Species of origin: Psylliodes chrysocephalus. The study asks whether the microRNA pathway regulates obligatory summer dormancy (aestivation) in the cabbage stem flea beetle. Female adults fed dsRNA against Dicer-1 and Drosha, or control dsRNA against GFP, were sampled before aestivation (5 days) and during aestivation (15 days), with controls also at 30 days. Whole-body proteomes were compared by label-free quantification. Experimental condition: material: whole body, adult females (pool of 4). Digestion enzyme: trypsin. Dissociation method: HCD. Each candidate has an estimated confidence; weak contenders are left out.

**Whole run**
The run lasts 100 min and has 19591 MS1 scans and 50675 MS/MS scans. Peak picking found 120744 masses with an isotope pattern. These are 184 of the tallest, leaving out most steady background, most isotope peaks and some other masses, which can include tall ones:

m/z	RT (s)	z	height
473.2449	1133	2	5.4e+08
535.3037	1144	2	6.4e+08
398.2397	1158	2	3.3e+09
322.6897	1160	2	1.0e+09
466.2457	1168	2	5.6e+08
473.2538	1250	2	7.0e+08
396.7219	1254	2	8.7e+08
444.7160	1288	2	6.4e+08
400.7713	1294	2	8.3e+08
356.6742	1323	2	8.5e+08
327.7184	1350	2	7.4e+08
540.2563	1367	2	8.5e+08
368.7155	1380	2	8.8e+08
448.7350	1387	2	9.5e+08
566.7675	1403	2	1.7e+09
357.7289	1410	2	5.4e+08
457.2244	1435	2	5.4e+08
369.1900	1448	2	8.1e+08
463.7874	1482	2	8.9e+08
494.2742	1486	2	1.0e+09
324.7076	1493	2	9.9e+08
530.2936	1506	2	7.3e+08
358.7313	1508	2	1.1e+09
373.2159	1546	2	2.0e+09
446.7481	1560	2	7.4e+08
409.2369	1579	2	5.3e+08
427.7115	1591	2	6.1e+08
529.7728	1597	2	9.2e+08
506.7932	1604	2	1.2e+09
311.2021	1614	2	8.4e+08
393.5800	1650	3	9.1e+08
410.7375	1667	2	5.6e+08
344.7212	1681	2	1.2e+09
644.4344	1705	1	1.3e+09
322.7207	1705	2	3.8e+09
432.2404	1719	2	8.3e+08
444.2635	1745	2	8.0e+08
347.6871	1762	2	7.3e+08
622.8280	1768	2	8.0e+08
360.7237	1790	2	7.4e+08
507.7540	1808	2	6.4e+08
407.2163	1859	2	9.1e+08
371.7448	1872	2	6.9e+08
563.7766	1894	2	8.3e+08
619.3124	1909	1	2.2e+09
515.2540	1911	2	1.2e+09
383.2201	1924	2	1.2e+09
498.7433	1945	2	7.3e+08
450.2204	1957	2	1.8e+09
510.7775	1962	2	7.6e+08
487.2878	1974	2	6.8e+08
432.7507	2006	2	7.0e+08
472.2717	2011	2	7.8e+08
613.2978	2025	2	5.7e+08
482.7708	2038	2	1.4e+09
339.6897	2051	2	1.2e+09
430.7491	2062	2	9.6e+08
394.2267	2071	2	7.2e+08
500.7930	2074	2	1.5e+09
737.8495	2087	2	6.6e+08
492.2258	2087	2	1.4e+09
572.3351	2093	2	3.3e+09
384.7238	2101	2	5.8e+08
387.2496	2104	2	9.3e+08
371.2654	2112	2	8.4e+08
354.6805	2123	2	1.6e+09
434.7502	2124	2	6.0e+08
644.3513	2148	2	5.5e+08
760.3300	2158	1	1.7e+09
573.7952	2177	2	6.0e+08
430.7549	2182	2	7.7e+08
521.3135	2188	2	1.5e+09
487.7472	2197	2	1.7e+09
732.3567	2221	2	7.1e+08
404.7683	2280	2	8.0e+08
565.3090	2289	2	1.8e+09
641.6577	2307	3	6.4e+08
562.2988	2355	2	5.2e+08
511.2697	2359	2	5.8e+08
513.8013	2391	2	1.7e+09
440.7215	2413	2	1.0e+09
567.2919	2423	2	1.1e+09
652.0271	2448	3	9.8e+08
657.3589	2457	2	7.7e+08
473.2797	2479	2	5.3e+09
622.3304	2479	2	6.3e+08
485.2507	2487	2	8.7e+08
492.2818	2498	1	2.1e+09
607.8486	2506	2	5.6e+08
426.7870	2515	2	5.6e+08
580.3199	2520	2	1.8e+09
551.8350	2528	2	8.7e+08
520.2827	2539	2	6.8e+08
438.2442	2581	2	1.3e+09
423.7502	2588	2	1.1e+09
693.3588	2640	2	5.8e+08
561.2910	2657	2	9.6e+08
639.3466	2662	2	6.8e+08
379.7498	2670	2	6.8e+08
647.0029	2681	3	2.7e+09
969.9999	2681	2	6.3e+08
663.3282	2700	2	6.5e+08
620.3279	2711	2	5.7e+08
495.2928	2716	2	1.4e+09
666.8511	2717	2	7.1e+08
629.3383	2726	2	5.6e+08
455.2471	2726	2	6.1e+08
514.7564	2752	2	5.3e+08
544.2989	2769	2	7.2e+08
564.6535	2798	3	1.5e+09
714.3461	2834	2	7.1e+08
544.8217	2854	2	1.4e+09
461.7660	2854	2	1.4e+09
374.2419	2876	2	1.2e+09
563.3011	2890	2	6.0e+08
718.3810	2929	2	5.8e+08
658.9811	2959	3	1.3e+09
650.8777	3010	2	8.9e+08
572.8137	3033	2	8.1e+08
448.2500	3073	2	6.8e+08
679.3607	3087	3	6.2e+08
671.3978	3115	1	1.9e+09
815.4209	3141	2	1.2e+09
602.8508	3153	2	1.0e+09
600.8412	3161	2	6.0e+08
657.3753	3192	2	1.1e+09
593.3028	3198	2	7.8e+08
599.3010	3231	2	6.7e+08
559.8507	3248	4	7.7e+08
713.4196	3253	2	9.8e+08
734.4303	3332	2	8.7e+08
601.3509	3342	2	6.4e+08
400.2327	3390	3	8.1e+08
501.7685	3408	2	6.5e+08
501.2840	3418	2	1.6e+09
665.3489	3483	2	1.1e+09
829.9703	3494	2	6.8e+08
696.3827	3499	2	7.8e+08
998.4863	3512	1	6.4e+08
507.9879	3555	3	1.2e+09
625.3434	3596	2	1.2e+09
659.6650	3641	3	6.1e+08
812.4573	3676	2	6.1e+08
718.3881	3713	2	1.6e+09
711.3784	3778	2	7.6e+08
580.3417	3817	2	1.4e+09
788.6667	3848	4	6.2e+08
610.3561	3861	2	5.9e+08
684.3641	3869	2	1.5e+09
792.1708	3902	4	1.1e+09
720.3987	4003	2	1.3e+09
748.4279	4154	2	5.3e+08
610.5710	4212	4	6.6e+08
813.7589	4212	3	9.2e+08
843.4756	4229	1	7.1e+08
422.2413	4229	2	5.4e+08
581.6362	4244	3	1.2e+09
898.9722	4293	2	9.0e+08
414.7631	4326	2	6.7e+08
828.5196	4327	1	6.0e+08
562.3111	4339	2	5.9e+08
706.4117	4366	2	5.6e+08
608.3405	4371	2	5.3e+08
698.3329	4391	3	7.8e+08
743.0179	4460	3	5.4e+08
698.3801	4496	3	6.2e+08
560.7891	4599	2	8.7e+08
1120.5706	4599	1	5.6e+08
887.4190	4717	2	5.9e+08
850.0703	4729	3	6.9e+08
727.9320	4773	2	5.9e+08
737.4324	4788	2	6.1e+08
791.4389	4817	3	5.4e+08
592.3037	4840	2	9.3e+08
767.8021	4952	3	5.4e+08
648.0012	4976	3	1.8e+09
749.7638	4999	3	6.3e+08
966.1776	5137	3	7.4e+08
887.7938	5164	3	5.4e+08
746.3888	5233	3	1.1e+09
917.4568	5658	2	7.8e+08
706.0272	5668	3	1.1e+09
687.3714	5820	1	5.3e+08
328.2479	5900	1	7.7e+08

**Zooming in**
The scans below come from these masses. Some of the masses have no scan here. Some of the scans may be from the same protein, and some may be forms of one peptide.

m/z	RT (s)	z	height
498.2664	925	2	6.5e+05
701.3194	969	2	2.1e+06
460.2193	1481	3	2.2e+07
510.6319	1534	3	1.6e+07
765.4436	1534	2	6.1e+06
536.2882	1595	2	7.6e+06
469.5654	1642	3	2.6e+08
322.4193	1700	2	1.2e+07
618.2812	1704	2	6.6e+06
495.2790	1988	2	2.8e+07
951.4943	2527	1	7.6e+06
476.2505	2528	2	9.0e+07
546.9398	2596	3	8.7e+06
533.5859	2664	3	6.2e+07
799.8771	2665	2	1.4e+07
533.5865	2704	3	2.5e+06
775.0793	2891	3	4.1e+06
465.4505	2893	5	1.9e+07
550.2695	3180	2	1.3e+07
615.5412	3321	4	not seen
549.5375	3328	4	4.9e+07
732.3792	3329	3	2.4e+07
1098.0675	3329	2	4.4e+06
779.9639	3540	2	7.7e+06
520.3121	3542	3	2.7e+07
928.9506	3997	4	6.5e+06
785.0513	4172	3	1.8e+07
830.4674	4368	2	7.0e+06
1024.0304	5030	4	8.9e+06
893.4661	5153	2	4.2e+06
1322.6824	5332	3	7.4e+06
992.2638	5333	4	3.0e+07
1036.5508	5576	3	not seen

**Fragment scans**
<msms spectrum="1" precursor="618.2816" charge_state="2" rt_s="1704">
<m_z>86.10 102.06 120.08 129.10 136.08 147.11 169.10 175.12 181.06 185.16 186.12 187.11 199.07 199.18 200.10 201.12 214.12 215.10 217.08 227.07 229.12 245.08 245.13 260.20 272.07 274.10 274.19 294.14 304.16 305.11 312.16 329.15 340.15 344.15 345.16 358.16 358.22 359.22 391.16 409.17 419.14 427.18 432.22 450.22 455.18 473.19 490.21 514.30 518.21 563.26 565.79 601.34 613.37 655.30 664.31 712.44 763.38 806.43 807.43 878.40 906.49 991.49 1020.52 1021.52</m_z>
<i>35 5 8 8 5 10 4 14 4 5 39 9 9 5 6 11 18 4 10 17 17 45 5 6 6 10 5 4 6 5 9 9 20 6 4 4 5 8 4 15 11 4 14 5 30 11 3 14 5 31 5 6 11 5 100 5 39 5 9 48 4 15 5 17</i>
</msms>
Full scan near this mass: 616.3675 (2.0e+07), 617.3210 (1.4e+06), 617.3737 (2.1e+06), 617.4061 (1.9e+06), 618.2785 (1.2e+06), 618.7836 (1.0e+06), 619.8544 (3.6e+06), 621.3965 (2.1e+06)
Leading candidate: EDLDVTMQER
ID confidence: 99%
From: Enolase (PSYICH_LOCUS1962, A0A9P0CL10)
Peak labels:
664.31,y(5)
878.40,y(7)
245.08,b(2)
763.38,y(6)
86.10,Imm-L/I
563.26,y(4)
455.18,b(4)-H2O
340.15,b(3)-H2O
227.07,b(2)-H2O
229.12,internal DL
991.49,y(8)
175.12,y(1)
432.22,y(3)
473.19,b(4)
201.12,internal VT
217.08,a(2)
187.11,internal DV-CO
304.16,y(2)
344.15,internal DLD
655.30,b(6)-H2O
102.06,a(1)
215.10,internal DV
358.16,b(3)

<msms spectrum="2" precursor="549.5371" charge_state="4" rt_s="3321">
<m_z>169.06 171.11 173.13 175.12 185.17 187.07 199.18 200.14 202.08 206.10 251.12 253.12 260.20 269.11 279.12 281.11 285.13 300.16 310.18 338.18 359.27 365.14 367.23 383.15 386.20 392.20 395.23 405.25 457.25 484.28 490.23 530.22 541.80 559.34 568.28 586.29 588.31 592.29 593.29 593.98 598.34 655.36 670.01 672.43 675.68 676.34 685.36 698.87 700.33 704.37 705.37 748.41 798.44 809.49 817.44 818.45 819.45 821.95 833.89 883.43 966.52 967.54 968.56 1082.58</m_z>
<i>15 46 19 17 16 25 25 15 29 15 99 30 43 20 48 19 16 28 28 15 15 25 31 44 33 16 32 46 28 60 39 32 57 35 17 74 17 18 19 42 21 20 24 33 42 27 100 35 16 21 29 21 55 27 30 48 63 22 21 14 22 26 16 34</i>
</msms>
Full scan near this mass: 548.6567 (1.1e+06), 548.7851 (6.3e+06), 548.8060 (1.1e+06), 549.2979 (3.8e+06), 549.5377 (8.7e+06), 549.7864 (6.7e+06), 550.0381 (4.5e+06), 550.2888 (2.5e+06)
Leading candidate: GLNMHFVSNIDGTHLAEVLK
ID confidence: 99%
From: Glucose-6-phosphate isomerase (PSYICH_LOCUS11552, A0A9P0CXS1)
Peak labels:
484.28,y(9)(2+)
541.80,y(10)(2+)
171.11,b(2)
405.25,y(7)(2+)
383.15,internal NMH
260.20,y(2)
593.98,y(16)(3+)
675.68,y(18)(3+)
559.34,y(5)
698.87,y(13)(2+)
1082.58,y(10)
672.43,y(6)
530.22,internal NMHF
809.49,y(7)
967.54,y(9)
821.95,y(15)(2+)
598.34,y(11)(2+)
748.41,y(14)(2+)
655.36,y(12)(2+)
700.33,b(6)
359.27,y(3)
Another precursor seems to contribute: EGLLVEFYK, 2+, precursor 549.30. Ions: b(2) 187.07, b(3) 300.16, y(2) 310.18, y(3) 457.25, y(4) 586.29, y(5) 685.36, y(6) 798.44

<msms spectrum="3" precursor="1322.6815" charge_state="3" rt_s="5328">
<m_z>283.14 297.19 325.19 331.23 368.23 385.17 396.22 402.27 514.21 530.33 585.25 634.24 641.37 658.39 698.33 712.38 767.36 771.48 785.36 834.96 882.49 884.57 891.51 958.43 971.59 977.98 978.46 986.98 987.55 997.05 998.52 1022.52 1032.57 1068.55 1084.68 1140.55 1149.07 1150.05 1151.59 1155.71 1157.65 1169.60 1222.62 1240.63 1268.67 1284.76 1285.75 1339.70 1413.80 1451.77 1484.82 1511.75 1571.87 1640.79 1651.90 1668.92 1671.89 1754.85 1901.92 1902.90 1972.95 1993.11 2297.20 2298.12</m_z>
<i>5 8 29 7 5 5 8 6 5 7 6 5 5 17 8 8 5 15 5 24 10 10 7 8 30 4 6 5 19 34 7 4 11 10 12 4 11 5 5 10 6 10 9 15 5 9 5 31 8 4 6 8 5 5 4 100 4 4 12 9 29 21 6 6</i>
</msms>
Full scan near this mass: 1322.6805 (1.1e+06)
Leading candidate: VIHTNFGLDATAVGDEGGFAPNIPSAEEALSLIQQAIAK with an M+1 precursor
ID confidence: 99%
From: Enolase (PSYICH_LOCUS1962, A0A9P0CL10)
Peak labels:
1668.92,y(16)
997.05,y(19)(2+)
1339.70,b(13)
971.59,y(9)
325.19,internal PNI
1972.95,b(20)
834.96,y(16)(2+)
1993.11,y(19)
658.39,y(6)
771.48,y(7)
1240.63,b(12)
1084.68,y(10)
1901.92,b(19)
1032.57,y(20)(2+)
1149.07,b(23)(2+)
1068.55,b(10)
1155.71,y(11)
882.49,b(8)
884.57,y(8)
1169.60,b(11)
1284.76,y(12)
1222.62,b(12)-H2O
712.38,b(6)
1413.80,y(13)
396.22,internal APNI
1511.75,b(15)
530.33,y(5)
331.23,y(3)
891.51,y(17)(2+)
402.27,y(4)
585.25,internal PSAEEA
978.46,b(20)-NH3(2+)
1484.82,y(14)
1640.79,b(16)
1151.59,b(11)-H2O
1571.87,y(15)
514.21,internal PSAEE
385.17,internal PSAE
283.14,internal APN
641.37,y(6)-NH3
986.98,b(20)(2+)
1651.90,y(16)-NH3
1140.55,b(23)-NH3(2+)
1754.85,b(18)
977.98,b(20)-H2O(2+)

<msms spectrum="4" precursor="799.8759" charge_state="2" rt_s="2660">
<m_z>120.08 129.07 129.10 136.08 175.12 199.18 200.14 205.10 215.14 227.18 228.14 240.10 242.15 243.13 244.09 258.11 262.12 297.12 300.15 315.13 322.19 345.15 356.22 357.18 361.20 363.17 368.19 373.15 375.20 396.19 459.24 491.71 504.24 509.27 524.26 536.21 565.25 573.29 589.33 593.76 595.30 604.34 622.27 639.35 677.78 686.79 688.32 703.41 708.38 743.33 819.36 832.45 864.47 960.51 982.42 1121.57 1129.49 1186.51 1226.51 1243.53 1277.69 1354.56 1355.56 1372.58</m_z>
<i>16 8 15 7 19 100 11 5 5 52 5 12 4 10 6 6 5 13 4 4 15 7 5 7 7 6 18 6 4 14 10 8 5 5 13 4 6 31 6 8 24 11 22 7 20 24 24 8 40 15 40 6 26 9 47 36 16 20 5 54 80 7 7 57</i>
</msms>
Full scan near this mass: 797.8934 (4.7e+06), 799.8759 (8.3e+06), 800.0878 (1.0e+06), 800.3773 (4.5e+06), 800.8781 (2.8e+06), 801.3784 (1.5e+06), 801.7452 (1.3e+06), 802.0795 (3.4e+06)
Leading candidate: LLEGGFYMDNHFR
ID confidence: 99%
From: Glucose-6-phosphate isomerase (PSYICH_LOCUS11552, A0A9P0CXS1)
Peak labels:
199.18,a(2)
1372.58,y(11)
1243.53,y(10)
227.18,b(2)
982.42,y(7)
819.36,y(6)
573.29,y(4)
688.32,y(5)
686.79,y(11)(2+)
622.27,y(10)(2+)
677.78,y(11)-H2O(2+)
1186.51,y(9)
175.12,y(1)
1129.49,y(8)
120.08,Imm-F
743.33,y(12)(2+)
322.19,y(2)
243.13,internal LE
459.24,y(3)
593.76,y(9)(2+)
491.71,y(7)(2+)
1355.56,y(11)-NH3
1354.56,y(11)-H2O
136.08,Imm-Y
357.18,internal LEGG
565.25,y(8)(2+)
244.09,internal EGG
356.22,b(3)
215.14,internal LE-CO
262.12,internal GGF
205.10,internal GF
1226.51,y(10)-NH3
300.15,internal LEG

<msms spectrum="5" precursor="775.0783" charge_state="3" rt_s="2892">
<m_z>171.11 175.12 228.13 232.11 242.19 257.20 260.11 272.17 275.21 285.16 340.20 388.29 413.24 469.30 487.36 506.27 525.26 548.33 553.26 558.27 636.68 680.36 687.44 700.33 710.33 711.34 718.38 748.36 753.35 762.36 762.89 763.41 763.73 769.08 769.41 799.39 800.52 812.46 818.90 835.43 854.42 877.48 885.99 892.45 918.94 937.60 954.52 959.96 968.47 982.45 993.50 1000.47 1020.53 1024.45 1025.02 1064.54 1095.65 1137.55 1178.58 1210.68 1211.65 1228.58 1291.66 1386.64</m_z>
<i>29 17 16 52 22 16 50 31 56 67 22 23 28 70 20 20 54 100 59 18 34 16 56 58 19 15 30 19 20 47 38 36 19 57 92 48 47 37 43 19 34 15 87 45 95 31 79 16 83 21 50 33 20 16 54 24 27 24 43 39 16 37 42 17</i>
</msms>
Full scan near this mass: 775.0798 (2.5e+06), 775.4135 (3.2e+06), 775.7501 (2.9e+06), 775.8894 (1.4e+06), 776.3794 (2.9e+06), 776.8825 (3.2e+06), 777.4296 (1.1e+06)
Compared with scan 2, this peptide measures about 128.09 Da heavier. Recurring here: that scan's b(2) and b(6). Shifted by that mass, divided by the ion's charge: scan 2's y(2) to 388.29 (y(3) here), y(3) to 487.36 (y(4) here), y(5) to 687.44 (y(6) here), y(6) to 800.52 (y(7) here), y(7)(2+) to 469.30 (y(8)(2+) here).
Leading candidate: GLNMHFVSNIDGTHLAEVLKK
ID confidence: 99%
From: Glucose-6-phosphate isomerase (PSYICH_LOCUS11552, A0A9P0CXS1)
Peak labels:
548.33,y(10)(2+)
918.94,b(17)(2+)
769.41,p-NH3(3+)
885.99,y(16)(2+)
968.47,b(18)(2+)
954.52,y(17)(2+)
469.30,y(8)(2+)
285.16,b(3)
553.26,b(5)
700.33,b(6)
769.08,p-H2O(3+)
275.21,y(2)
687.44,y(6)
525.26,a(5)
1025.02,b(19)(2+)
799.39,b(7)
800.52,y(7)
762.36,b(14)(2+)
818.90,b(15)(2+)
1210.68,y(11)
1228.58,b(11)
812.46,y(15)(2+)
854.42,b(16)(2+)
1000.47,b(9)
718.38,y(19)(3+)
171.11,b(2)
413.24,internal LAEV
1095.65,y(10)
388.29,y(3)
242.19,internal LK
982.45,b(9)-H2O
753.35,b(14)-H2O(2+)
487.36,y(4)
1386.64,b(13)
959.96,b(18)-NH3(2+)
257.20,y(2)-H2O
680.36,y(18)(3+)
228.13,internal LN
877.48,y(16)-NH3(2+)
Another precursor seems to contribute: C(cam)VINATGPFTDSIR, 2+, precursor 775.89. Ions: y(1) 175.12, b(2) 260.11, b(5) 558.27, y(7) 835.43, y(8) 892.45, y(9) 993.50, y(10) 1064.54, y(11) 1178.58, y(12) 1291.66

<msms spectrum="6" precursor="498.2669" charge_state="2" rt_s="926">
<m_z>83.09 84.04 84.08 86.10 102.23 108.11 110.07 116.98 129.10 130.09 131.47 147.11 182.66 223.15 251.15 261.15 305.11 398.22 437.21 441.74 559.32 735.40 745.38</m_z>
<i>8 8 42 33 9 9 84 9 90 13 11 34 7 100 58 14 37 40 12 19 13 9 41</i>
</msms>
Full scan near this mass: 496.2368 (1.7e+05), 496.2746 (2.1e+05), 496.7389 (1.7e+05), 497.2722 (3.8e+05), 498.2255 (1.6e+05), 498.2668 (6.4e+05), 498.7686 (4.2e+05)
Leading candidate: HIADLANNK
ID confidence: 85%
From: Enolase (PSYICH_LOCUS1962, A0A9P0CL10)
Peak labels:
223.15,a(2)
129.10,y(1)-H2O
110.07,Imm-H
251.15,b(2)
84.08,Imm-K-NH3
745.38,y(7)
147.11,y(1)
86.10,Imm-L/I
261.15,y(2)
559.32,y(5)
130.09,y(1)-NH3
437.21,b(4)

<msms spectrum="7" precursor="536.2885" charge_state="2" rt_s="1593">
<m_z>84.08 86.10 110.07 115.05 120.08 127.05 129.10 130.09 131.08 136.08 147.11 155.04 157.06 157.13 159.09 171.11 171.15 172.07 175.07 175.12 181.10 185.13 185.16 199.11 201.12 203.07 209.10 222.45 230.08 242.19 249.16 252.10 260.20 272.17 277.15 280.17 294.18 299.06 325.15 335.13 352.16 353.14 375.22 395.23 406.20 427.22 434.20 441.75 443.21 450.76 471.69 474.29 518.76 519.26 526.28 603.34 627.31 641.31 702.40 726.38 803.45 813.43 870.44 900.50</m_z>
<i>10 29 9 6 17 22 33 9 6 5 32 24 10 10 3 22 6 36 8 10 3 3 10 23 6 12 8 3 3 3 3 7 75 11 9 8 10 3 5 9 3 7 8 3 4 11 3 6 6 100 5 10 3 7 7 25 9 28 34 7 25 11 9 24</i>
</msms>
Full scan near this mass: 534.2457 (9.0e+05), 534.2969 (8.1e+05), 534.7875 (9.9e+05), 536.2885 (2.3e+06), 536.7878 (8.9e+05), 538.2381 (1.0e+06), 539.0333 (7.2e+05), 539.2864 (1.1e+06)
Leading candidate: GNPTVEVDIK
ID confidence: 99%
From: Enolase (PSYICH_LOCUS1962, A0A9P0CL10)
Peak labels:
450.76,y(8)(2+)
260.20,y(2)
172.07,b(2)
702.40,y(6)
129.10,y(1)-H2O
147.11,y(1)
86.10,Imm-L/I
641.31,internal PTVEVD
803.45,y(7)
603.34,y(5)
155.04,b(2)-NH3
900.50,y(8)
199.11,internal PT
171.11,internal PT-CO
427.22,internal PTVE
84.08,Imm-K-NH3
474.29,y(4)
130.09,y(1)-NH3
375.22,y(3)
353.14,b(4)-NH3
252.10,b(3)-NH3
441.75,y(8)-H2O(2+)
201.12,internal TV
443.21,internal VEVD
181.10,internal PT-H2O
242.19,y(2)-H2O
352.16,b(4)-H2O

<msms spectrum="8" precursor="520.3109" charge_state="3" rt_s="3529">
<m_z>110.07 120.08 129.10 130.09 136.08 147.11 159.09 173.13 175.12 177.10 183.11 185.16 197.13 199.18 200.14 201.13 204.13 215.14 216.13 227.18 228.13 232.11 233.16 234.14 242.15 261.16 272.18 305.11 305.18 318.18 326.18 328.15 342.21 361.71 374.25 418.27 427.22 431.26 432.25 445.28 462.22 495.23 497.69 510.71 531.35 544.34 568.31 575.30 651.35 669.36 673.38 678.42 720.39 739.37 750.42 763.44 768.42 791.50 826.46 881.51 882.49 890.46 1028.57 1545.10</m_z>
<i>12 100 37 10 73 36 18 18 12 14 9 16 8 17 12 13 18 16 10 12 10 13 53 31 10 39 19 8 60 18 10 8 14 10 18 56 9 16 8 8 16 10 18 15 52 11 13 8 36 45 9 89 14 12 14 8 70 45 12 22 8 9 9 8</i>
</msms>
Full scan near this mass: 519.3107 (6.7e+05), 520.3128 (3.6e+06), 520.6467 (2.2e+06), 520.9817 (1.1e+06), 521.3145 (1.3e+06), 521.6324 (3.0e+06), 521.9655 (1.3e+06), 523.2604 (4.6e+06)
Leading candidate: KVNPETVLFIIASK
ID confidence: 99%
From: Glucose-6-phosphate isomerase (PSYICH_LOCUS11552, A0A9P0CXS1)
Peak labels:
120.08,Imm-F
678.42,y(6)
768.42,b(7)
305.18,y(3)
418.27,y(4)
233.16,internal LF-CO
531.35,y(5)
669.36,b(6)
791.50,y(7)
261.16,internal LF
129.10,y(1)-H2O
651.35,b(6)-H2O
147.11,y(1)
234.14,y(2)
881.51,b(8)
374.25,internal LFI
199.18,internal II-CO
342.21,b(3)
750.42,b(7)-H2O
568.31,b(5)
201.13,y(4)-NH3(2+)
227.18,internal II
130.09,y(1)-NH3
216.13,y(2)-H2O
326.18,b(6)-H2O(2+)
427.22,internal PETV
328.15,internal PET
445.28,internal FIIA
432.25,b(8)-H2O(2+)

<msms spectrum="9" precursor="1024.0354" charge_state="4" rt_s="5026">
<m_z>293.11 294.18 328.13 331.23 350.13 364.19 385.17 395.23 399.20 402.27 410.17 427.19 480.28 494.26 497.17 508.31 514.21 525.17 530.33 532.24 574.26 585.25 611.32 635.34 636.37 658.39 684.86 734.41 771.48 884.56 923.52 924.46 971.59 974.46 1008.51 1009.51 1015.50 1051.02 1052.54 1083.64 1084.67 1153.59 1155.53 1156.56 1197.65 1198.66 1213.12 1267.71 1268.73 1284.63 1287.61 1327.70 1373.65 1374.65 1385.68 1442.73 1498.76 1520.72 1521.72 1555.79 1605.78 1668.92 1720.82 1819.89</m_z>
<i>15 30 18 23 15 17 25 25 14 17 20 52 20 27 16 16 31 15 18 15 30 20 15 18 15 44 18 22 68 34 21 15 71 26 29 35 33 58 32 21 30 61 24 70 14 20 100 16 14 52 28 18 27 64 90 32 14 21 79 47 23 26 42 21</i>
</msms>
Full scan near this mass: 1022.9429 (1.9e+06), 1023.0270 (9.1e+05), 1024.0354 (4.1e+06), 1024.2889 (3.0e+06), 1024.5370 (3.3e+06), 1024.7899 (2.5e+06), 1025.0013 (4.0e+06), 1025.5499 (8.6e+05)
Leading candidate: KVIHTNFGLDATAVGDEGGFAPNIPSAEEALSLIQQAIAK
ID confidence: 90%
From: Enolase (PSYICH_LOCUS1962, A0A9P0CL10)
Peak labels:
1213.12,b(24)(2+)
971.59,y(9)
1156.56,b(23)(2+)
771.48,y(7)
1051.02,b(21)(2+)
658.39,y(6)
884.56,y(8)
1015.50,b(20)(2+)
514.21,internal PSAEE
1084.67,y(10)
1668.92,y(16)
385.17,internal PSAE
331.23,y(3)
734.41,b(14)(2+)
585.25,internal PSAEEA
684.86,b(13)(2+)
530.33,y(5)
402.27,y(4)
1267.71,y(12)-NH3
Another precursor seems to contribute: SLYEGLTMTEAQLMSVFK, 2+, precursor 1024.50. Ions: y(2) 294.18, b(3) 364.19, y(4) 480.28, y(5) 611.32, y(9) 1052.54, y(10) 1153.59, y(11) 1284.63, y(12) 1385.68, y(13) 1498.76, y(14) 1555.79

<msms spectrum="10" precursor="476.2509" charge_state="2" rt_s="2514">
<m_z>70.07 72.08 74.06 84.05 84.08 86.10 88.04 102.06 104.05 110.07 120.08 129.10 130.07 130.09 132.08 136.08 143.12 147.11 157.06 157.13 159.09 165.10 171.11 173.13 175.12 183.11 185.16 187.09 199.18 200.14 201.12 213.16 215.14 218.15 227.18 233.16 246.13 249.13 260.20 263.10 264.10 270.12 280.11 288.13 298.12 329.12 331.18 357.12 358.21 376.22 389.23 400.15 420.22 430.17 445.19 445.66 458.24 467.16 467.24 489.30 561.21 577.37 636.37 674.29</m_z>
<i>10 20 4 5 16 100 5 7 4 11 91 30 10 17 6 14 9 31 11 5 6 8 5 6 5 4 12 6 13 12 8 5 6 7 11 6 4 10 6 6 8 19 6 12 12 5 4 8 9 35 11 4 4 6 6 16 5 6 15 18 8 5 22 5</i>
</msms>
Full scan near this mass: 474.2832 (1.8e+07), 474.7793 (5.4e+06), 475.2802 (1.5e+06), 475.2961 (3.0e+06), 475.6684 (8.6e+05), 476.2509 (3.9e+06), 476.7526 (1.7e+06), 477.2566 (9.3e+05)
Leading candidate: EWFLGTAK
ID confidence: 90%
From: Glucose-6-phosphate isomerase (PSYICH_LOCUS11552, A0A9P0CXS1)
Peak labels:
86.10,Imm-L/I
120.08,Imm-F
376.22,y(4)
147.11,y(1)
129.10,y(1)-H2O
636.37,y(6)
489.30,y(5)
130.09,y(1)-NH3
84.08,Imm-K-NH3
467.24,p-H2O(2+)
200.14,y(2)-H2O
288.13,a(2)
298.12,b(2)-H2O
143.12,internal LG-CO
358.21,y(4)-H2O
201.12,y(2)-NH3
218.15,y(2)
102.06,a(1)
445.19,b(3)-H2O
159.09,Imm-W
171.11,internal LG
84.05,Imm-E-H2O
74.06,Imm-T

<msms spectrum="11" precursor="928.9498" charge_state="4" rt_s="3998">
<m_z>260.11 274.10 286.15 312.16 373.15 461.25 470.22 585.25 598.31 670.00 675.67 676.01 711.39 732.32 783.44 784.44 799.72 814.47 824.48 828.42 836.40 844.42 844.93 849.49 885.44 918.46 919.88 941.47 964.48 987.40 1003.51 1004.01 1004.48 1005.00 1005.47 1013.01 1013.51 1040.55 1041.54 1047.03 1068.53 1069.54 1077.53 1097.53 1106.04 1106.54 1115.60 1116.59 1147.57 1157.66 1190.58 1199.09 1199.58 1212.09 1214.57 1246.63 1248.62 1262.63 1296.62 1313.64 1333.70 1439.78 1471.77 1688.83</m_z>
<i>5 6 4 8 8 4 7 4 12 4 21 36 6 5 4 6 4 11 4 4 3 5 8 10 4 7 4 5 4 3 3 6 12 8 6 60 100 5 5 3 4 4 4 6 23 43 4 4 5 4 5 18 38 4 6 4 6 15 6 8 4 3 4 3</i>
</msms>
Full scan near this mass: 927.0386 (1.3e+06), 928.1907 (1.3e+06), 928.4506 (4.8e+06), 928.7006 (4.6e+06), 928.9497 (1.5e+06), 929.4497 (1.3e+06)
Leading candidate: SGEPVDFNTGPIVWGEPGTNGQHAFYQLIHQGTR with an M+3 precursor
ID confidence: 95%
From: Glucose-6-phosphate isomerase (PSYICH_LOCUS11552, A0A9P0CXS1)
Peak labels:
1013.51,y(18)(2+) M+1
1013.01,y(18)(2+)
1106.54,y(20)(2+) M+1
676.01,y(18)(3+) M+1
1106.04,y(20)(2+)
675.67,y(18)(3+)
1199.09,y(21)(2+)
598.31,y(5)
1004.48,y(18)-NH3(2+)
312.16,internal PVD
1313.64,b(13)
373.15,internal WGE
470.22,b(5)
274.10,b(3)
711.39,y(6)
1214.57,b(12)
1248.62,y(22)(2+)
1097.53,y(20)-NH3(2+)
1004.01,y(18)-H2O(2+)
1296.62,b(13)-NH3
1190.58,y(21)-NH3(2+)
732.32,b(7)
461.25,y(4)
1077.53,y(19)(2+)
1333.70,y(11)
1116.59,y(9) M+1
1115.60,y(9)
1068.53,y(19)-H2O(2+)
964.48,y(17)(2+)
824.48,y(7)
799.72,y(21)(3+)
885.44,y(15)(2+)
585.25,b(6)
828.42,y(14)(2+)
987.40,b(10)-NH3

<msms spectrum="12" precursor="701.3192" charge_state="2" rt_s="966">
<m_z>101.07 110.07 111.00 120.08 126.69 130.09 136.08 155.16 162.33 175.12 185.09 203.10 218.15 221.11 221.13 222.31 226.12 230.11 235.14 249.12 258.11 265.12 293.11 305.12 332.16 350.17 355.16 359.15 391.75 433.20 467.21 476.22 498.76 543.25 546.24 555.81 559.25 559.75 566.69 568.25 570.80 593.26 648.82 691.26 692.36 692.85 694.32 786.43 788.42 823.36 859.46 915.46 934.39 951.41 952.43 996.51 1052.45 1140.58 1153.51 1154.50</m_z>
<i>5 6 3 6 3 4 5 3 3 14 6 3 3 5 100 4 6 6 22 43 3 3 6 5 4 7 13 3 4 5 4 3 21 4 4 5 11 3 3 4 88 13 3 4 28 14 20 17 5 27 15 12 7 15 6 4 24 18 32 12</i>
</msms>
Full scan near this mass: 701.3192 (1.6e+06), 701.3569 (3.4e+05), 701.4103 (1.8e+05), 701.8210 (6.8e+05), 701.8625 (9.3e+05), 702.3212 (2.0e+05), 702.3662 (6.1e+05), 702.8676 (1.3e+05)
Leading candidate: TFTTQETC(cam)TNAK
ID confidence: 99%
From: Glucose-6-phosphate isomerase (PSYICH_LOCUS11552, A0A9P0CXS1)
Peak labels:
221.13,a(2)
249.12,b(2)
1153.51,y(10)
823.36,y(7)
1052.45,y(9)
694.32,y(6)
951.41,y(8)
593.26,y(5)
350.17,b(3)
934.39,y(8)-NH3
120.08,Imm-F
185.09,internal TT-H2O
230.11,internal TQ
101.07,Imm-Q
433.20,b(4)-H2O
130.09,y(1)-NH3
467.21,y(8)-H2O(2+)
568.25,y(10)-H2O(2+)
332.16,b(3)-H2O
203.10,internal TT
258.11,internal QE
218.15,y(2)
359.15,internal TQE
476.22,y(8)(2+)

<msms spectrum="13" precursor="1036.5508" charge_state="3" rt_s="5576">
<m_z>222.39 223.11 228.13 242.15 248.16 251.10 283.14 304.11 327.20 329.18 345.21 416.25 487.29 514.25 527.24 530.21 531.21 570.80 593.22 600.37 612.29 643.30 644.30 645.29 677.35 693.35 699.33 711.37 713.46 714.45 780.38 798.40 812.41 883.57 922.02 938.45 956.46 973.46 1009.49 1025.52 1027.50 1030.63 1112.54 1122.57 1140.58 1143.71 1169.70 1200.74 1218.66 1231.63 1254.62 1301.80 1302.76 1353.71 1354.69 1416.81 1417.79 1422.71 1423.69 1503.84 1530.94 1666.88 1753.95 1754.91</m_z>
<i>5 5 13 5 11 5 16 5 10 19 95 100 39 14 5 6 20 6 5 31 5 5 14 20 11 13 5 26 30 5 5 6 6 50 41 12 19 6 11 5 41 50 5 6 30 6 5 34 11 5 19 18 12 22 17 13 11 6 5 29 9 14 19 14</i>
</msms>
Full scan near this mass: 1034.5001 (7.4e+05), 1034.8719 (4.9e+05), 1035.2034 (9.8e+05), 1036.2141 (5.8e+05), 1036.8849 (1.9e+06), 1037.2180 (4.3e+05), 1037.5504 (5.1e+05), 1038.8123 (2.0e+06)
Leading candidate: no peptide assigned

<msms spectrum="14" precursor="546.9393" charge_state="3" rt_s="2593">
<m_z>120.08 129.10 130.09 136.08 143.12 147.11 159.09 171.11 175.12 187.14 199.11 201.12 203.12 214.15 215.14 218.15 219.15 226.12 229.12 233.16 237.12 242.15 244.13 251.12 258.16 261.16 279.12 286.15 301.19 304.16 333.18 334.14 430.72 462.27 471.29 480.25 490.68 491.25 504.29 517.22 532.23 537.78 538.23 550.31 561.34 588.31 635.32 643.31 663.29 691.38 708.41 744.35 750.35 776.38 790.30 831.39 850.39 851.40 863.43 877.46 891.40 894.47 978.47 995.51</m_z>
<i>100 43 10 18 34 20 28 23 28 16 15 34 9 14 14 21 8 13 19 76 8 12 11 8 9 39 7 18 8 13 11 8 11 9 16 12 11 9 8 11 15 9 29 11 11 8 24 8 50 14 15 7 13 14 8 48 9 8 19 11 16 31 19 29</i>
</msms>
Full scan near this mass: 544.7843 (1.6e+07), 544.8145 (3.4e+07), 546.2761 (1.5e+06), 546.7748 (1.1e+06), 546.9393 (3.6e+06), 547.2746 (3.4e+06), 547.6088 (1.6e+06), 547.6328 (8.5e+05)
Leading candidate: IDKFMIDLDGTENK
ID confidence: 99%
From: Enolase (PSYICH_LOCUS1962, A0A9P0CL10)
Peak labels:
120.08,Imm-F
663.29,y(6)
129.10,y(1)-H2O
261.16,y(2)
201.12,a(2)
635.32,b(5)
147.11,y(1)
229.12,b(2)
863.43,b(7)
891.40,y(8)
776.38,y(7)
480.25,b(8)-NH3(2+)
244.13,y(2)-NH3
130.09,y(1)-NH3
491.25,y(4)
237.12,y(4)-H2O(2+)
504.29,b(4)

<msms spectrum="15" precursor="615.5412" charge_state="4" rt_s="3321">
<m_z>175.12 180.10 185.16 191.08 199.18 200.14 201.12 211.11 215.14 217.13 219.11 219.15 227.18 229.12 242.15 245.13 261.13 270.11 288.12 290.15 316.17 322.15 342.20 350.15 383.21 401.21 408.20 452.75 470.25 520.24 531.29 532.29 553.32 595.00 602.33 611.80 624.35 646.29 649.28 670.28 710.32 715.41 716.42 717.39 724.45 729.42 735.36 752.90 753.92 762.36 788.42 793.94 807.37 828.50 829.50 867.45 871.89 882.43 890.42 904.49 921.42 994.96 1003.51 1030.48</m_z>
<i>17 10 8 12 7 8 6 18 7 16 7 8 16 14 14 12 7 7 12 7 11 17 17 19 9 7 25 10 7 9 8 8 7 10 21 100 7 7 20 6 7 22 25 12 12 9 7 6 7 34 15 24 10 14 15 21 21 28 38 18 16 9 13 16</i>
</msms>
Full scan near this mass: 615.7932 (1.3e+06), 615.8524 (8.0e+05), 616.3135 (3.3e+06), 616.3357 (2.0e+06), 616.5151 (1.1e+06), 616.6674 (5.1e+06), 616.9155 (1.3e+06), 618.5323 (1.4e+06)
Leading candidate: GPPFAFVEFEDPRDADDAVHAR with an M+1 precursor
ID confidence: 90%
From: RRM domain-containing protein (PSYICH_LOCUS3405, A0A9P0CNZ3)
Peak labels:
611.80,y(11)(2+)
408.20,y(11)(3+)
871.89,y(15)(2+)
175.12,y(1)
921.42,y(16)(2+)
1030.48,y(18)(2+)
316.17,internal PFA
807.37,y(14)(2+)
994.96,y(17)(2+)
553.32,y(5)
670.28,internal PRDADD

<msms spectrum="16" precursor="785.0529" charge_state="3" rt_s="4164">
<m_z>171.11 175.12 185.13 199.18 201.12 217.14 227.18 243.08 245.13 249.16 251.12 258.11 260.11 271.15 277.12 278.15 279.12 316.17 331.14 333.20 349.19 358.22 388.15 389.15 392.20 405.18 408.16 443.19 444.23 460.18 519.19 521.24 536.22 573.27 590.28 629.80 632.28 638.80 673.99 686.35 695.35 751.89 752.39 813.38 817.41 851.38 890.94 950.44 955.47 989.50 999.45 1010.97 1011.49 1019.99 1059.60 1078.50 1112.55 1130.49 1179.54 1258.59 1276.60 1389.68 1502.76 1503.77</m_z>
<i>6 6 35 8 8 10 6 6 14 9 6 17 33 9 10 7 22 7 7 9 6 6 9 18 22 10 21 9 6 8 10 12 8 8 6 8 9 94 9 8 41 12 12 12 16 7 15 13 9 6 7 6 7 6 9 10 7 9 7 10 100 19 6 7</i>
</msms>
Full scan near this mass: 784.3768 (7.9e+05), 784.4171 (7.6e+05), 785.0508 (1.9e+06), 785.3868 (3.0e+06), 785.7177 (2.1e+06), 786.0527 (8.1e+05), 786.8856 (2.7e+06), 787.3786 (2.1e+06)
Leading candidate: LAMQEFMILPTGAHSFTEAMK
ID confidence: 99%
From: Enolase (PSYICH_LOCUS1962, A0A9P0CL10)
Peak labels:
1276.60,y(12)
638.80,y(12)(2+)
695.35,y(13)(2+)
185.13,b(2)
260.11,internal MQ
392.20,internal FMI
279.12,internal FM
408.16,internal EFM
1389.68,y(13)
389.15,internal MQE
258.11,internal QE
817.41,y(15)(2+)
890.94,y(16)(2+)
245.13,internal MI
950.44,y(8)
521.24,internal EFMI
752.39,y(14)(2+) M+1
751.89,y(14)(2+)
813.38,y(7)
217.14,internal MI-CO
1258.59,y(12)-H2O
1078.50,y(10)
277.12,internal EF
405.18,internal QEF
955.47,y(17)(2+)
199.18,internal IL-CO
629.80,y(12)-H2O(2+)
460.18,internal AMQE
536.22,internal MQEF
573.27,b(5)
686.35,y(13)-H2O(2+)
278.15,y(2)
316.17,b(3)
1179.54,y(11)
1503.77,y(14) M+1
331.14,internal AMQ
851.38,b(7)
349.19,y(3)
227.18,internal IL
444.23,b(4)
358.22,internal MIL
1502.76,y(14)
590.28,y(11)(2+)
1010.97,y(18)-NH3(2+)
251.12,internal FM-CO

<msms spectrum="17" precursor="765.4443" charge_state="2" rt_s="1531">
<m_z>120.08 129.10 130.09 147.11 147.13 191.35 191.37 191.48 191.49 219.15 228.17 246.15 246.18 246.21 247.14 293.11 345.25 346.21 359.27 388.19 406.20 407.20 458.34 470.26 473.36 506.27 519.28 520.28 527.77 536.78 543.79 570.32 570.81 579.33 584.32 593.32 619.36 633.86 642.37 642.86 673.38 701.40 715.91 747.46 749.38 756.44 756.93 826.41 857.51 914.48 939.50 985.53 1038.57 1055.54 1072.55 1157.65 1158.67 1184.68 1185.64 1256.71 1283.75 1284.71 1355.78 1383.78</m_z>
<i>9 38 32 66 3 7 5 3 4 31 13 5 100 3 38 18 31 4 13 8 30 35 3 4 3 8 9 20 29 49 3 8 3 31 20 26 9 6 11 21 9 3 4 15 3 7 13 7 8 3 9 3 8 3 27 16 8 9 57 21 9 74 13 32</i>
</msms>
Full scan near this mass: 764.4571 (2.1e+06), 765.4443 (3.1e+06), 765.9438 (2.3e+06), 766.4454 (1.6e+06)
Leading candidate: VFVGNRPTNSIVVK
ID confidence: 99%
From: Glucose-6-phosphate isomerase (PSYICH_LOCUS11552, A0A9P0CXS1)
Peak labels:
246.18,y(2)
1284.71,b(12)
147.11,y(1)
1185.64,b(11)
536.78,b(10)(2+)
247.14,b(2)
129.10,y(1)-H2O
1383.78,b(13)
130.09,y(1)-NH3
345.25,y(3)
219.15,a(2)
527.77,b(10)-H2O(2+)
1072.55,b(10)
593.32,b(11)(2+)
642.86,b(12)(2+)
1256.71,a(12)
584.32,b(11)-H2O(2+)
1157.65,a(11)
1355.78,a(13)
756.93,p-NH3(2+)
228.17,y(2)-H2O
642.37,y(12)(2+)
120.08,Imm-F
673.38,b(6)
1184.68,y(11)
1283.75,y(12)
857.51,y(8)
756.44,p-H2O(2+)
633.86,b(12)-H2O(2+)
346.21,b(3)
715.91,y(13)(2+)
985.53,b(9)
458.34,y(4)
1055.54,b(10)-NH3

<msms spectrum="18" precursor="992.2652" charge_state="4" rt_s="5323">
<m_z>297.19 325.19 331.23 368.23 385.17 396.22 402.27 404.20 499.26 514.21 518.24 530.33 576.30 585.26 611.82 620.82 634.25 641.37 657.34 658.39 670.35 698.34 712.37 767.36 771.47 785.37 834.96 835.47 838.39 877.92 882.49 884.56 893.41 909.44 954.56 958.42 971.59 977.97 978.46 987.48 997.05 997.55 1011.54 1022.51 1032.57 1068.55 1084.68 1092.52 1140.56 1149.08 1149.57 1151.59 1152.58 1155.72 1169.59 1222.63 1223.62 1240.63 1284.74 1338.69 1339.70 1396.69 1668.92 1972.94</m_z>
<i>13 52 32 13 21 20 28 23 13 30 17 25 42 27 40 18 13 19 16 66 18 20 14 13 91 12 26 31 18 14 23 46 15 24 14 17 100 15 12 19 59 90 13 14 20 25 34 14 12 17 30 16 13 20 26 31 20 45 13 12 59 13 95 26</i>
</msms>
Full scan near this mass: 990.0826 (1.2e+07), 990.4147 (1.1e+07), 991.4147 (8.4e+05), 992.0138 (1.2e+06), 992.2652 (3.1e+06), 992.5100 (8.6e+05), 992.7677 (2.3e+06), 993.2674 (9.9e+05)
Leading candidate: VIHTNFGLDATAVGDEGGFAPNIPSAEEALSLIQQAIAK with an M+1 precursor
ID confidence: 99%
From: Enolase (PSYICH_LOCUS1962, A0A9P0CL10)
Peak labels:
971.59,y(9)
1668.92,y(16)
771.47,y(7)
997.55,y(19)(2+) M+1
658.39,y(6)
1339.70,b(13)
997.05,y(19)(2+)
325.19,internal PNI
884.56,y(8)
1240.63,b(12)
576.30,b(11)-H2O(2+)
611.82,b(12)-H2O(2+)
1084.68,y(10)
331.23,y(3)
1222.63,b(12)-H2O
835.47,y(16)(2+) M+1
514.21,internal PSAEE
402.27,y(4)
834.96,y(16)(2+)
1972.94,b(20)
1169.59,b(11)
530.33,y(5)
1068.55,b(10)
882.49,b(8)
385.17,internal PSAE
1032.57,y(20)(2+)
1155.72,y(11)
1223.62,b(12)-NH3
396.22,internal APNI
641.37,y(6)-NH3
620.82,b(12)(2+)
670.35,b(13)(2+)
1149.08,b(23)(2+)
1151.59,b(11)-H2O
977.97,b(20)-H2O(2+)
712.37,b(6)
877.92,b(18)(2+)
1092.52,b(22)(2+)
954.56,y(9)-NH3
1284.74,y(12)
1152.58,b(11)-NH3
499.26,b(9)(2+)
1140.56,b(23)-NH3(2+)
978.46,b(20)-NH3(2+)

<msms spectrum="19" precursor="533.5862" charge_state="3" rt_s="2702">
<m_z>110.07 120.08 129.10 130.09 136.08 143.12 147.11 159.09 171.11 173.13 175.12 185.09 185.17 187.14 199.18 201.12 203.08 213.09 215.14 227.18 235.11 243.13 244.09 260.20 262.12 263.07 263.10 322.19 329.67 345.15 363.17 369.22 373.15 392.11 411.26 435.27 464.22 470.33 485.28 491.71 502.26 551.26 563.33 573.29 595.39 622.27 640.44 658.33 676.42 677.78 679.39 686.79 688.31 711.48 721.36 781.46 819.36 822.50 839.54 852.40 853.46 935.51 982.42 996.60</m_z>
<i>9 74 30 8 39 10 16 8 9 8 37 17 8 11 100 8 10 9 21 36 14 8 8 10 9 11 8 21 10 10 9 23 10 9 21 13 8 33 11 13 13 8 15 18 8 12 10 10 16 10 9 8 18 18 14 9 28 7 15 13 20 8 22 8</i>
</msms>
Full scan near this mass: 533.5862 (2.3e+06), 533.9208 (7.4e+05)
The same neutral mass as scan 4, at another charge. The peaks in common include that scan's y(2), y(4), y(5), y(6), y(7), y(7)(2+), y(10)(2+) and y(11)(2+).
Leading candidate: LLEGGFYMDNHFR
ID confidence: 99%
From: Glucose-6-phosphate isomerase (PSYICH_LOCUS11552, A0A9P0CXS1)
Peak labels:
199.18,a(2)
120.08,Imm-F
136.08,Imm-Y
175.12,y(1)
227.18,b(2)
819.36,y(6)
982.42,y(7)
215.14,internal LE-CO
322.19,y(2)
688.31,y(5)
573.29,y(4)
491.71,y(7)(2+)
622.27,y(10)(2+)
677.78,y(11)-H2O(2+)
110.07,Imm-H
262.12,internal GGF
686.79,y(11)(2+)
243.13,internal LE
244.09,internal EGG

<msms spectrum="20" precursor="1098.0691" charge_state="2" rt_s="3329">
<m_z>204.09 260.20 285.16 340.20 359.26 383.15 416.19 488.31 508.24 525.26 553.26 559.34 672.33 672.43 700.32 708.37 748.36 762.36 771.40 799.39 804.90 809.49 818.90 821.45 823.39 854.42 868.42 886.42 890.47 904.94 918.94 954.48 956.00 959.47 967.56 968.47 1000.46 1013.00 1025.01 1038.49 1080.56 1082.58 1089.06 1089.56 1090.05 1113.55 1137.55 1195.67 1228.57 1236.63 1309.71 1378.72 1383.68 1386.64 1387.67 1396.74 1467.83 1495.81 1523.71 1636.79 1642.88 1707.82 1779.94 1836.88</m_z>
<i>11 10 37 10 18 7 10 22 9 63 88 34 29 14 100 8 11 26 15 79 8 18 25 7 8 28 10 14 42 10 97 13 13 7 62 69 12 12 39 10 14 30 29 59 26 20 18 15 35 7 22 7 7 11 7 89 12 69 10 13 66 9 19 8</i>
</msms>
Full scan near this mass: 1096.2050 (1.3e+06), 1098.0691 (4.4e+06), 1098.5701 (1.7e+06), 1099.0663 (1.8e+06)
The same neutral mass as scan 2, in a different charge state and at about the same time. Recurring here: scan 2's b(6), y(2), y(3), y(5), y(6), y(7), y(9) and y(10).
Leading candidate: GLNMHFVSNIDGTHLAEVLK
ID confidence: 99%
From: Glucose-6-phosphate isomerase (PSYICH_LOCUS11552, A0A9P0CXS1)
Peak labels:
700.32,b(6)
918.94,b(17)(2+)
1396.74,y(13)
553.26,b(5)
799.39,b(7)
1495.81,y(14)
968.47,b(18)(2+)
1642.88,y(15)
525.26,a(5)
967.56,y(9)
1089.56,p-NH3(2+)
890.47,y(16)(2+)
1025.01,b(19)(2+)
285.16,b(3)
1228.57,b(11)
559.34,y(5)
1082.58,y(10)
672.33,a(6)
1089.06,p-H2O(2+)
854.42,b(16)(2+)
762.36,b(14)(2+)
818.90,b(15)(2+)
1309.71,y(12)
488.31,y(4)
1113.55,b(10)
1779.94,y(16)
359.26,y(3)
809.49,y(7)
1195.67,y(11)
771.40,a(7)
886.42,b(8)
672.43,y(6)
1636.79,b(15)
956.00,y(17)(2+)
1000.46,b(9)
1013.00,y(18)(2+)
1386.64,b(13)
260.20,y(2)
868.42,b(8)-H2O
416.19,b(4)
1523.71,b(14)
1707.82,b(16)
1836.88,b(17)
959.47,b(18)-H2O(2+)
383.15,internal NMH
1378.72,y(13)-H2O

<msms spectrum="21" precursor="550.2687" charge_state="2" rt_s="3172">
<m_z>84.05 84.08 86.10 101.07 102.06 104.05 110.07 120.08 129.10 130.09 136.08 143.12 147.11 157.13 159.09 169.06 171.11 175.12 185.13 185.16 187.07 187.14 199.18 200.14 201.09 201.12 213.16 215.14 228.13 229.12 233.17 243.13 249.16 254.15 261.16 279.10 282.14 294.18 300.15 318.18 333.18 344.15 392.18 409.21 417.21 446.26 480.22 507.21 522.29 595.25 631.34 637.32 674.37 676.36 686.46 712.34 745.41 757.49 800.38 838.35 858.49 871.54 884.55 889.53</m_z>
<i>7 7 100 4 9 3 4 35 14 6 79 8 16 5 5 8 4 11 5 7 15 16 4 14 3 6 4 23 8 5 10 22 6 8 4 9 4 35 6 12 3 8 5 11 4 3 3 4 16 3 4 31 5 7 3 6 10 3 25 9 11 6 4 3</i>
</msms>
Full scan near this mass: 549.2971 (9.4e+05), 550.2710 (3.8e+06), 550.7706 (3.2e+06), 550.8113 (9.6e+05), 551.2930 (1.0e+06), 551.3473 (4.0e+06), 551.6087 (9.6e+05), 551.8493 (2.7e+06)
Leading candidate: EGLYDLDFK
ID confidence: 99%
From: Enolase (PSYICH_LOCUS1962, A0A9P0CL10)
Peak labels:
86.10,Imm-L/I
136.08,Imm-Y
120.08,Imm-F
294.18,y(2)
637.32,y(5)
800.38,y(6)
147.11,y(1)
522.29,y(4)
187.07,b(2)
129.10,y(1)-H2O
409.21,y(3)
279.10,internal YD
102.06,a(1)
169.06,b(2)-H2O
143.12,internal GL-CO
344.15,internal DLD
84.08,Imm-K-NH3
84.05,Imm-E-H2O
130.09,y(1)-NH3
201.12,internal DL-CO
300.15,b(3)
229.12,internal DL
392.18,y(3)-NH3
171.11,internal GL
507.21,internal YDLD
282.14,b(3)-H2O

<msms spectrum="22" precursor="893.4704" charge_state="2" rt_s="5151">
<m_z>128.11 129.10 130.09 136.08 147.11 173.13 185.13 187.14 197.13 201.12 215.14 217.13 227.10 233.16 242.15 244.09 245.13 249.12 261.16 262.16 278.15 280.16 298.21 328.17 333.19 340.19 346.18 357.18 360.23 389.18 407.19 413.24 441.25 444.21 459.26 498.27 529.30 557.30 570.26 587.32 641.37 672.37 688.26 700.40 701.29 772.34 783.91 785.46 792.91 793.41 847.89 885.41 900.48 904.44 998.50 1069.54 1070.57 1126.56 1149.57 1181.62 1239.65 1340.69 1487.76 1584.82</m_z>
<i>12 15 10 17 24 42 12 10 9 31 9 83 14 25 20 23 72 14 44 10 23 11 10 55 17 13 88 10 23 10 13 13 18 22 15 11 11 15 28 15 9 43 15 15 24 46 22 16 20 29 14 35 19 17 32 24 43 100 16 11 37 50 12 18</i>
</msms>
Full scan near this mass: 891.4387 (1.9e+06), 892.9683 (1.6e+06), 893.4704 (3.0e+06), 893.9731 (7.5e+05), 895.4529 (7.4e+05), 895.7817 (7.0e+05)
Leading candidate: VTPFTLGALIAMYEMK with an M+1 precursor
ID confidence: 99%
From: Glucose-6-phosphate isomerase (PSYICH_LOCUS11552, A0A9P0CXS1)
Peak labels:
1126.56,y(10)
346.18,internal TPF
217.13,internal PF-CO
245.13,internal PF
328.17,internal TPF-H2O
1340.69,y(12)
772.34,y(6)
173.13,a(2)
1239.65,y(11)
885.41,y(7)
998.50,y(8)
201.12,b(2)
793.41,y(14)(2+) M+1
570.26,y(4)
1069.54,y(9)
147.11,y(1)
278.15,y(2)
783.91,y(14)-H2O(2+)
792.91,y(14)(2+)
242.15,internal LGA
1584.82,y(14)
136.08,Imm-Y
129.10,y(1)-H2O
587.32,internal PFTLGA
459.26,internal PFTL
249.12,internal FT
407.19,y(3)
1487.76,y(13)
185.13,internal AL
280.16,b(3)-H2O
130.09,y(1)-NH3
298.21,internal ALI
389.18,y(3)-H2O
187.14,internal TL-CO
641.37,b(6)-H2O
197.13,internal TL-H2O
215.14,internal TL

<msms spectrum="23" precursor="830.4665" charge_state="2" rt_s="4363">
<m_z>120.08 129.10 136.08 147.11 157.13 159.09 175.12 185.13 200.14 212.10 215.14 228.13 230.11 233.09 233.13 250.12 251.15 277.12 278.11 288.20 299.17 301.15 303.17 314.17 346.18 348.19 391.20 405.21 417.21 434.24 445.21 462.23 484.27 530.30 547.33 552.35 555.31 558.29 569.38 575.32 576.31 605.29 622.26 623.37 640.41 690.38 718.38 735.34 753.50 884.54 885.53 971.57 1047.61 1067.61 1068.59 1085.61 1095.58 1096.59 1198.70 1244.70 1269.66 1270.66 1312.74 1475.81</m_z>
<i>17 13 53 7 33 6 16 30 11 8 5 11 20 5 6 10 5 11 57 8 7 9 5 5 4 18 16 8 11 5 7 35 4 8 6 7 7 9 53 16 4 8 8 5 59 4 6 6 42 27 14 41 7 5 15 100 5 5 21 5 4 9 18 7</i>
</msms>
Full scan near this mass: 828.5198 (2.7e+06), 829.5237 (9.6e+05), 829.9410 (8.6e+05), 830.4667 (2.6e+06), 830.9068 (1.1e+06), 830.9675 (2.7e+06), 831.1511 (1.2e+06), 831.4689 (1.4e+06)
Leading candidate: AIYNINSMIAPALLR
ID confidence: 99%
From: Enolase (PSYICH_LOCUS1962, A0A9P0CL10)
Peak labels:
1085.61,y(10)
640.41,y(6)
278.11,internal YN
569.38,y(5)
136.08,Imm-Y
753.50,y(7)
971.57,y(9)
462.23,b(4)
157.13,a(2)
185.13,b(2)
884.54,y(8)
1198.70,y(11)
348.19,b(3)
1312.74,y(12)
391.20,internal IYN
175.12,y(1)
575.32,b(5)
1068.59,y(10)-NH3
200.14,internal NI-CO
228.13,internal NI
250.12,internal YN-CO
558.29,b(5)-NH3
288.20,y(2)
445.21,b(4)-NH3
552.35,y(5)-NH3
1475.81,y(13)
547.33,a(5)
434.24,a(4)
1067.61,y(10)-H2O

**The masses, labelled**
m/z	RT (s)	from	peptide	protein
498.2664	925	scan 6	HIADLANNK	Enolase (A0A9P0CL10)
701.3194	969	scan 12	TFTTQETC(cam)TNAK	Glucose-6-phosphate isomerase (A0A9P0CXS1)
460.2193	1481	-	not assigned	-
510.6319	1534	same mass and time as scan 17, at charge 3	VFVGNRPTNSIVVK	Glucose-6-phosphate isomerase (A0A9P0CXS1)
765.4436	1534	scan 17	VFVGNRPTNSIVVK	Glucose-6-phosphate isomerase (A0A9P0CXS1)
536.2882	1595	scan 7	GNPTVEVDIK	Enolase (A0A9P0CL10)
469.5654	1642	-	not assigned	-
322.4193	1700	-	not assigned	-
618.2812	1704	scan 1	EDLDVTMQER	Enolase (A0A9P0CL10)
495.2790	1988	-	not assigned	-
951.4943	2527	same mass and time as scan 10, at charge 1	EWFLGTAK	Glucose-6-phosphate isomerase (A0A9P0CXS1)
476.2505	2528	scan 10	EWFLGTAK	Glucose-6-phosphate isomerase (A0A9P0CXS1)
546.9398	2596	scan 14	IDKFMIDLDGTENK	Enolase (A0A9P0CL10)
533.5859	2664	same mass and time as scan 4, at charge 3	LLEGGFYMDNHFR	Glucose-6-phosphate isomerase (A0A9P0CXS1)
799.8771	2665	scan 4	LLEGGFYMDNHFR	Glucose-6-phosphate isomerase (A0A9P0CXS1)
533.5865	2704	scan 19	LLEGGFYMDNHFR	Glucose-6-phosphate isomerase (A0A9P0CXS1)
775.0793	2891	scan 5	GLNMHFVSNIDGTHLAEVLKK	Glucose-6-phosphate isomerase (A0A9P0CXS1)
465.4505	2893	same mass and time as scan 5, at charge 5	GLNMHFVSNIDGTHLAEVLKK	Glucose-6-phosphate isomerase (A0A9P0CXS1)
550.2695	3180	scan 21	EGLYDLDFK	Enolase (A0A9P0CL10)
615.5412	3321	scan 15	GPPFAFVEFEDPRDADDAVHAR with an M+1 precursor	RRM domain-containing protein (A0A9P0CNZ3)
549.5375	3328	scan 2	GLNMHFVSNIDGTHLAEVLK	Glucose-6-phosphate isomerase (A0A9P0CXS1)
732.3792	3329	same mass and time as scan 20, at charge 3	GLNMHFVSNIDGTHLAEVLK	Glucose-6-phosphate isomerase (A0A9P0CXS1)
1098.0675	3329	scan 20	GLNMHFVSNIDGTHLAEVLK	Glucose-6-phosphate isomerase (A0A9P0CXS1)
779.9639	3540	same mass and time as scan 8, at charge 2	KVNPETVLFIIASK	Glucose-6-phosphate isomerase (A0A9P0CXS1)
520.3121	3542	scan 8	KVNPETVLFIIASK	Glucose-6-phosphate isomerase (A0A9P0CXS1)
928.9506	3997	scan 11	SGEPVDFNTGPIVWGEPGTNGQHAFYQLIHQGTR with an M+3 precursor	Glucose-6-phosphate isomerase (A0A9P0CXS1)
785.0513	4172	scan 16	LAMQEFMILPTGAHSFTEAMK	Enolase (A0A9P0CL10)
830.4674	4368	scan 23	AIYNINSMIAPALLR	Enolase (A0A9P0CL10)
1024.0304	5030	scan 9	KVIHTNFGLDATAVGDEGGFAPNIPSAEEALSLIQQAIAK	Enolase (A0A9P0CL10)
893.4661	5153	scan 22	VTPFTLGALIAMYEMK with an M+1 precursor	Glucose-6-phosphate isomerase (A0A9P0CXS1)
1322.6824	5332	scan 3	VIHTNFGLDATAVGDEGGFAPNIPSAEEALSLIQQAIAK with an M+1 precursor	Enolase (A0A9P0CL10)
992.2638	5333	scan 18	VIHTNFGLDATAVGDEGGFAPNIPSAEEALSLIQQAIAK with an M+1 precursor	Enolase (A0A9P0CL10)
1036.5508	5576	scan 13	not assigned	-

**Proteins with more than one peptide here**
- Scans 1, 3, 6, 7, 9, 14, 16, 18, 21 and 23: 9 peptides of Enolase (PSYICH_LOCUS1962, A0A9P0CL10). These scans cover residues 27-36, 76-114, 144-152, 174-194, 205-244 and 265-273 of its 444 residues.
- Scans 2, 4, 5, 8, 10, 11, 12, 17, 19, 20 and 22: 9 peptides of Glucose-6-phosphate isomerase (PSYICH_LOCUS11552, A0A9P0CXS1). These scans cover residues 181-226, 230-237, 299-311, 370-403, 470-483 and 485-500 of its 571 residues.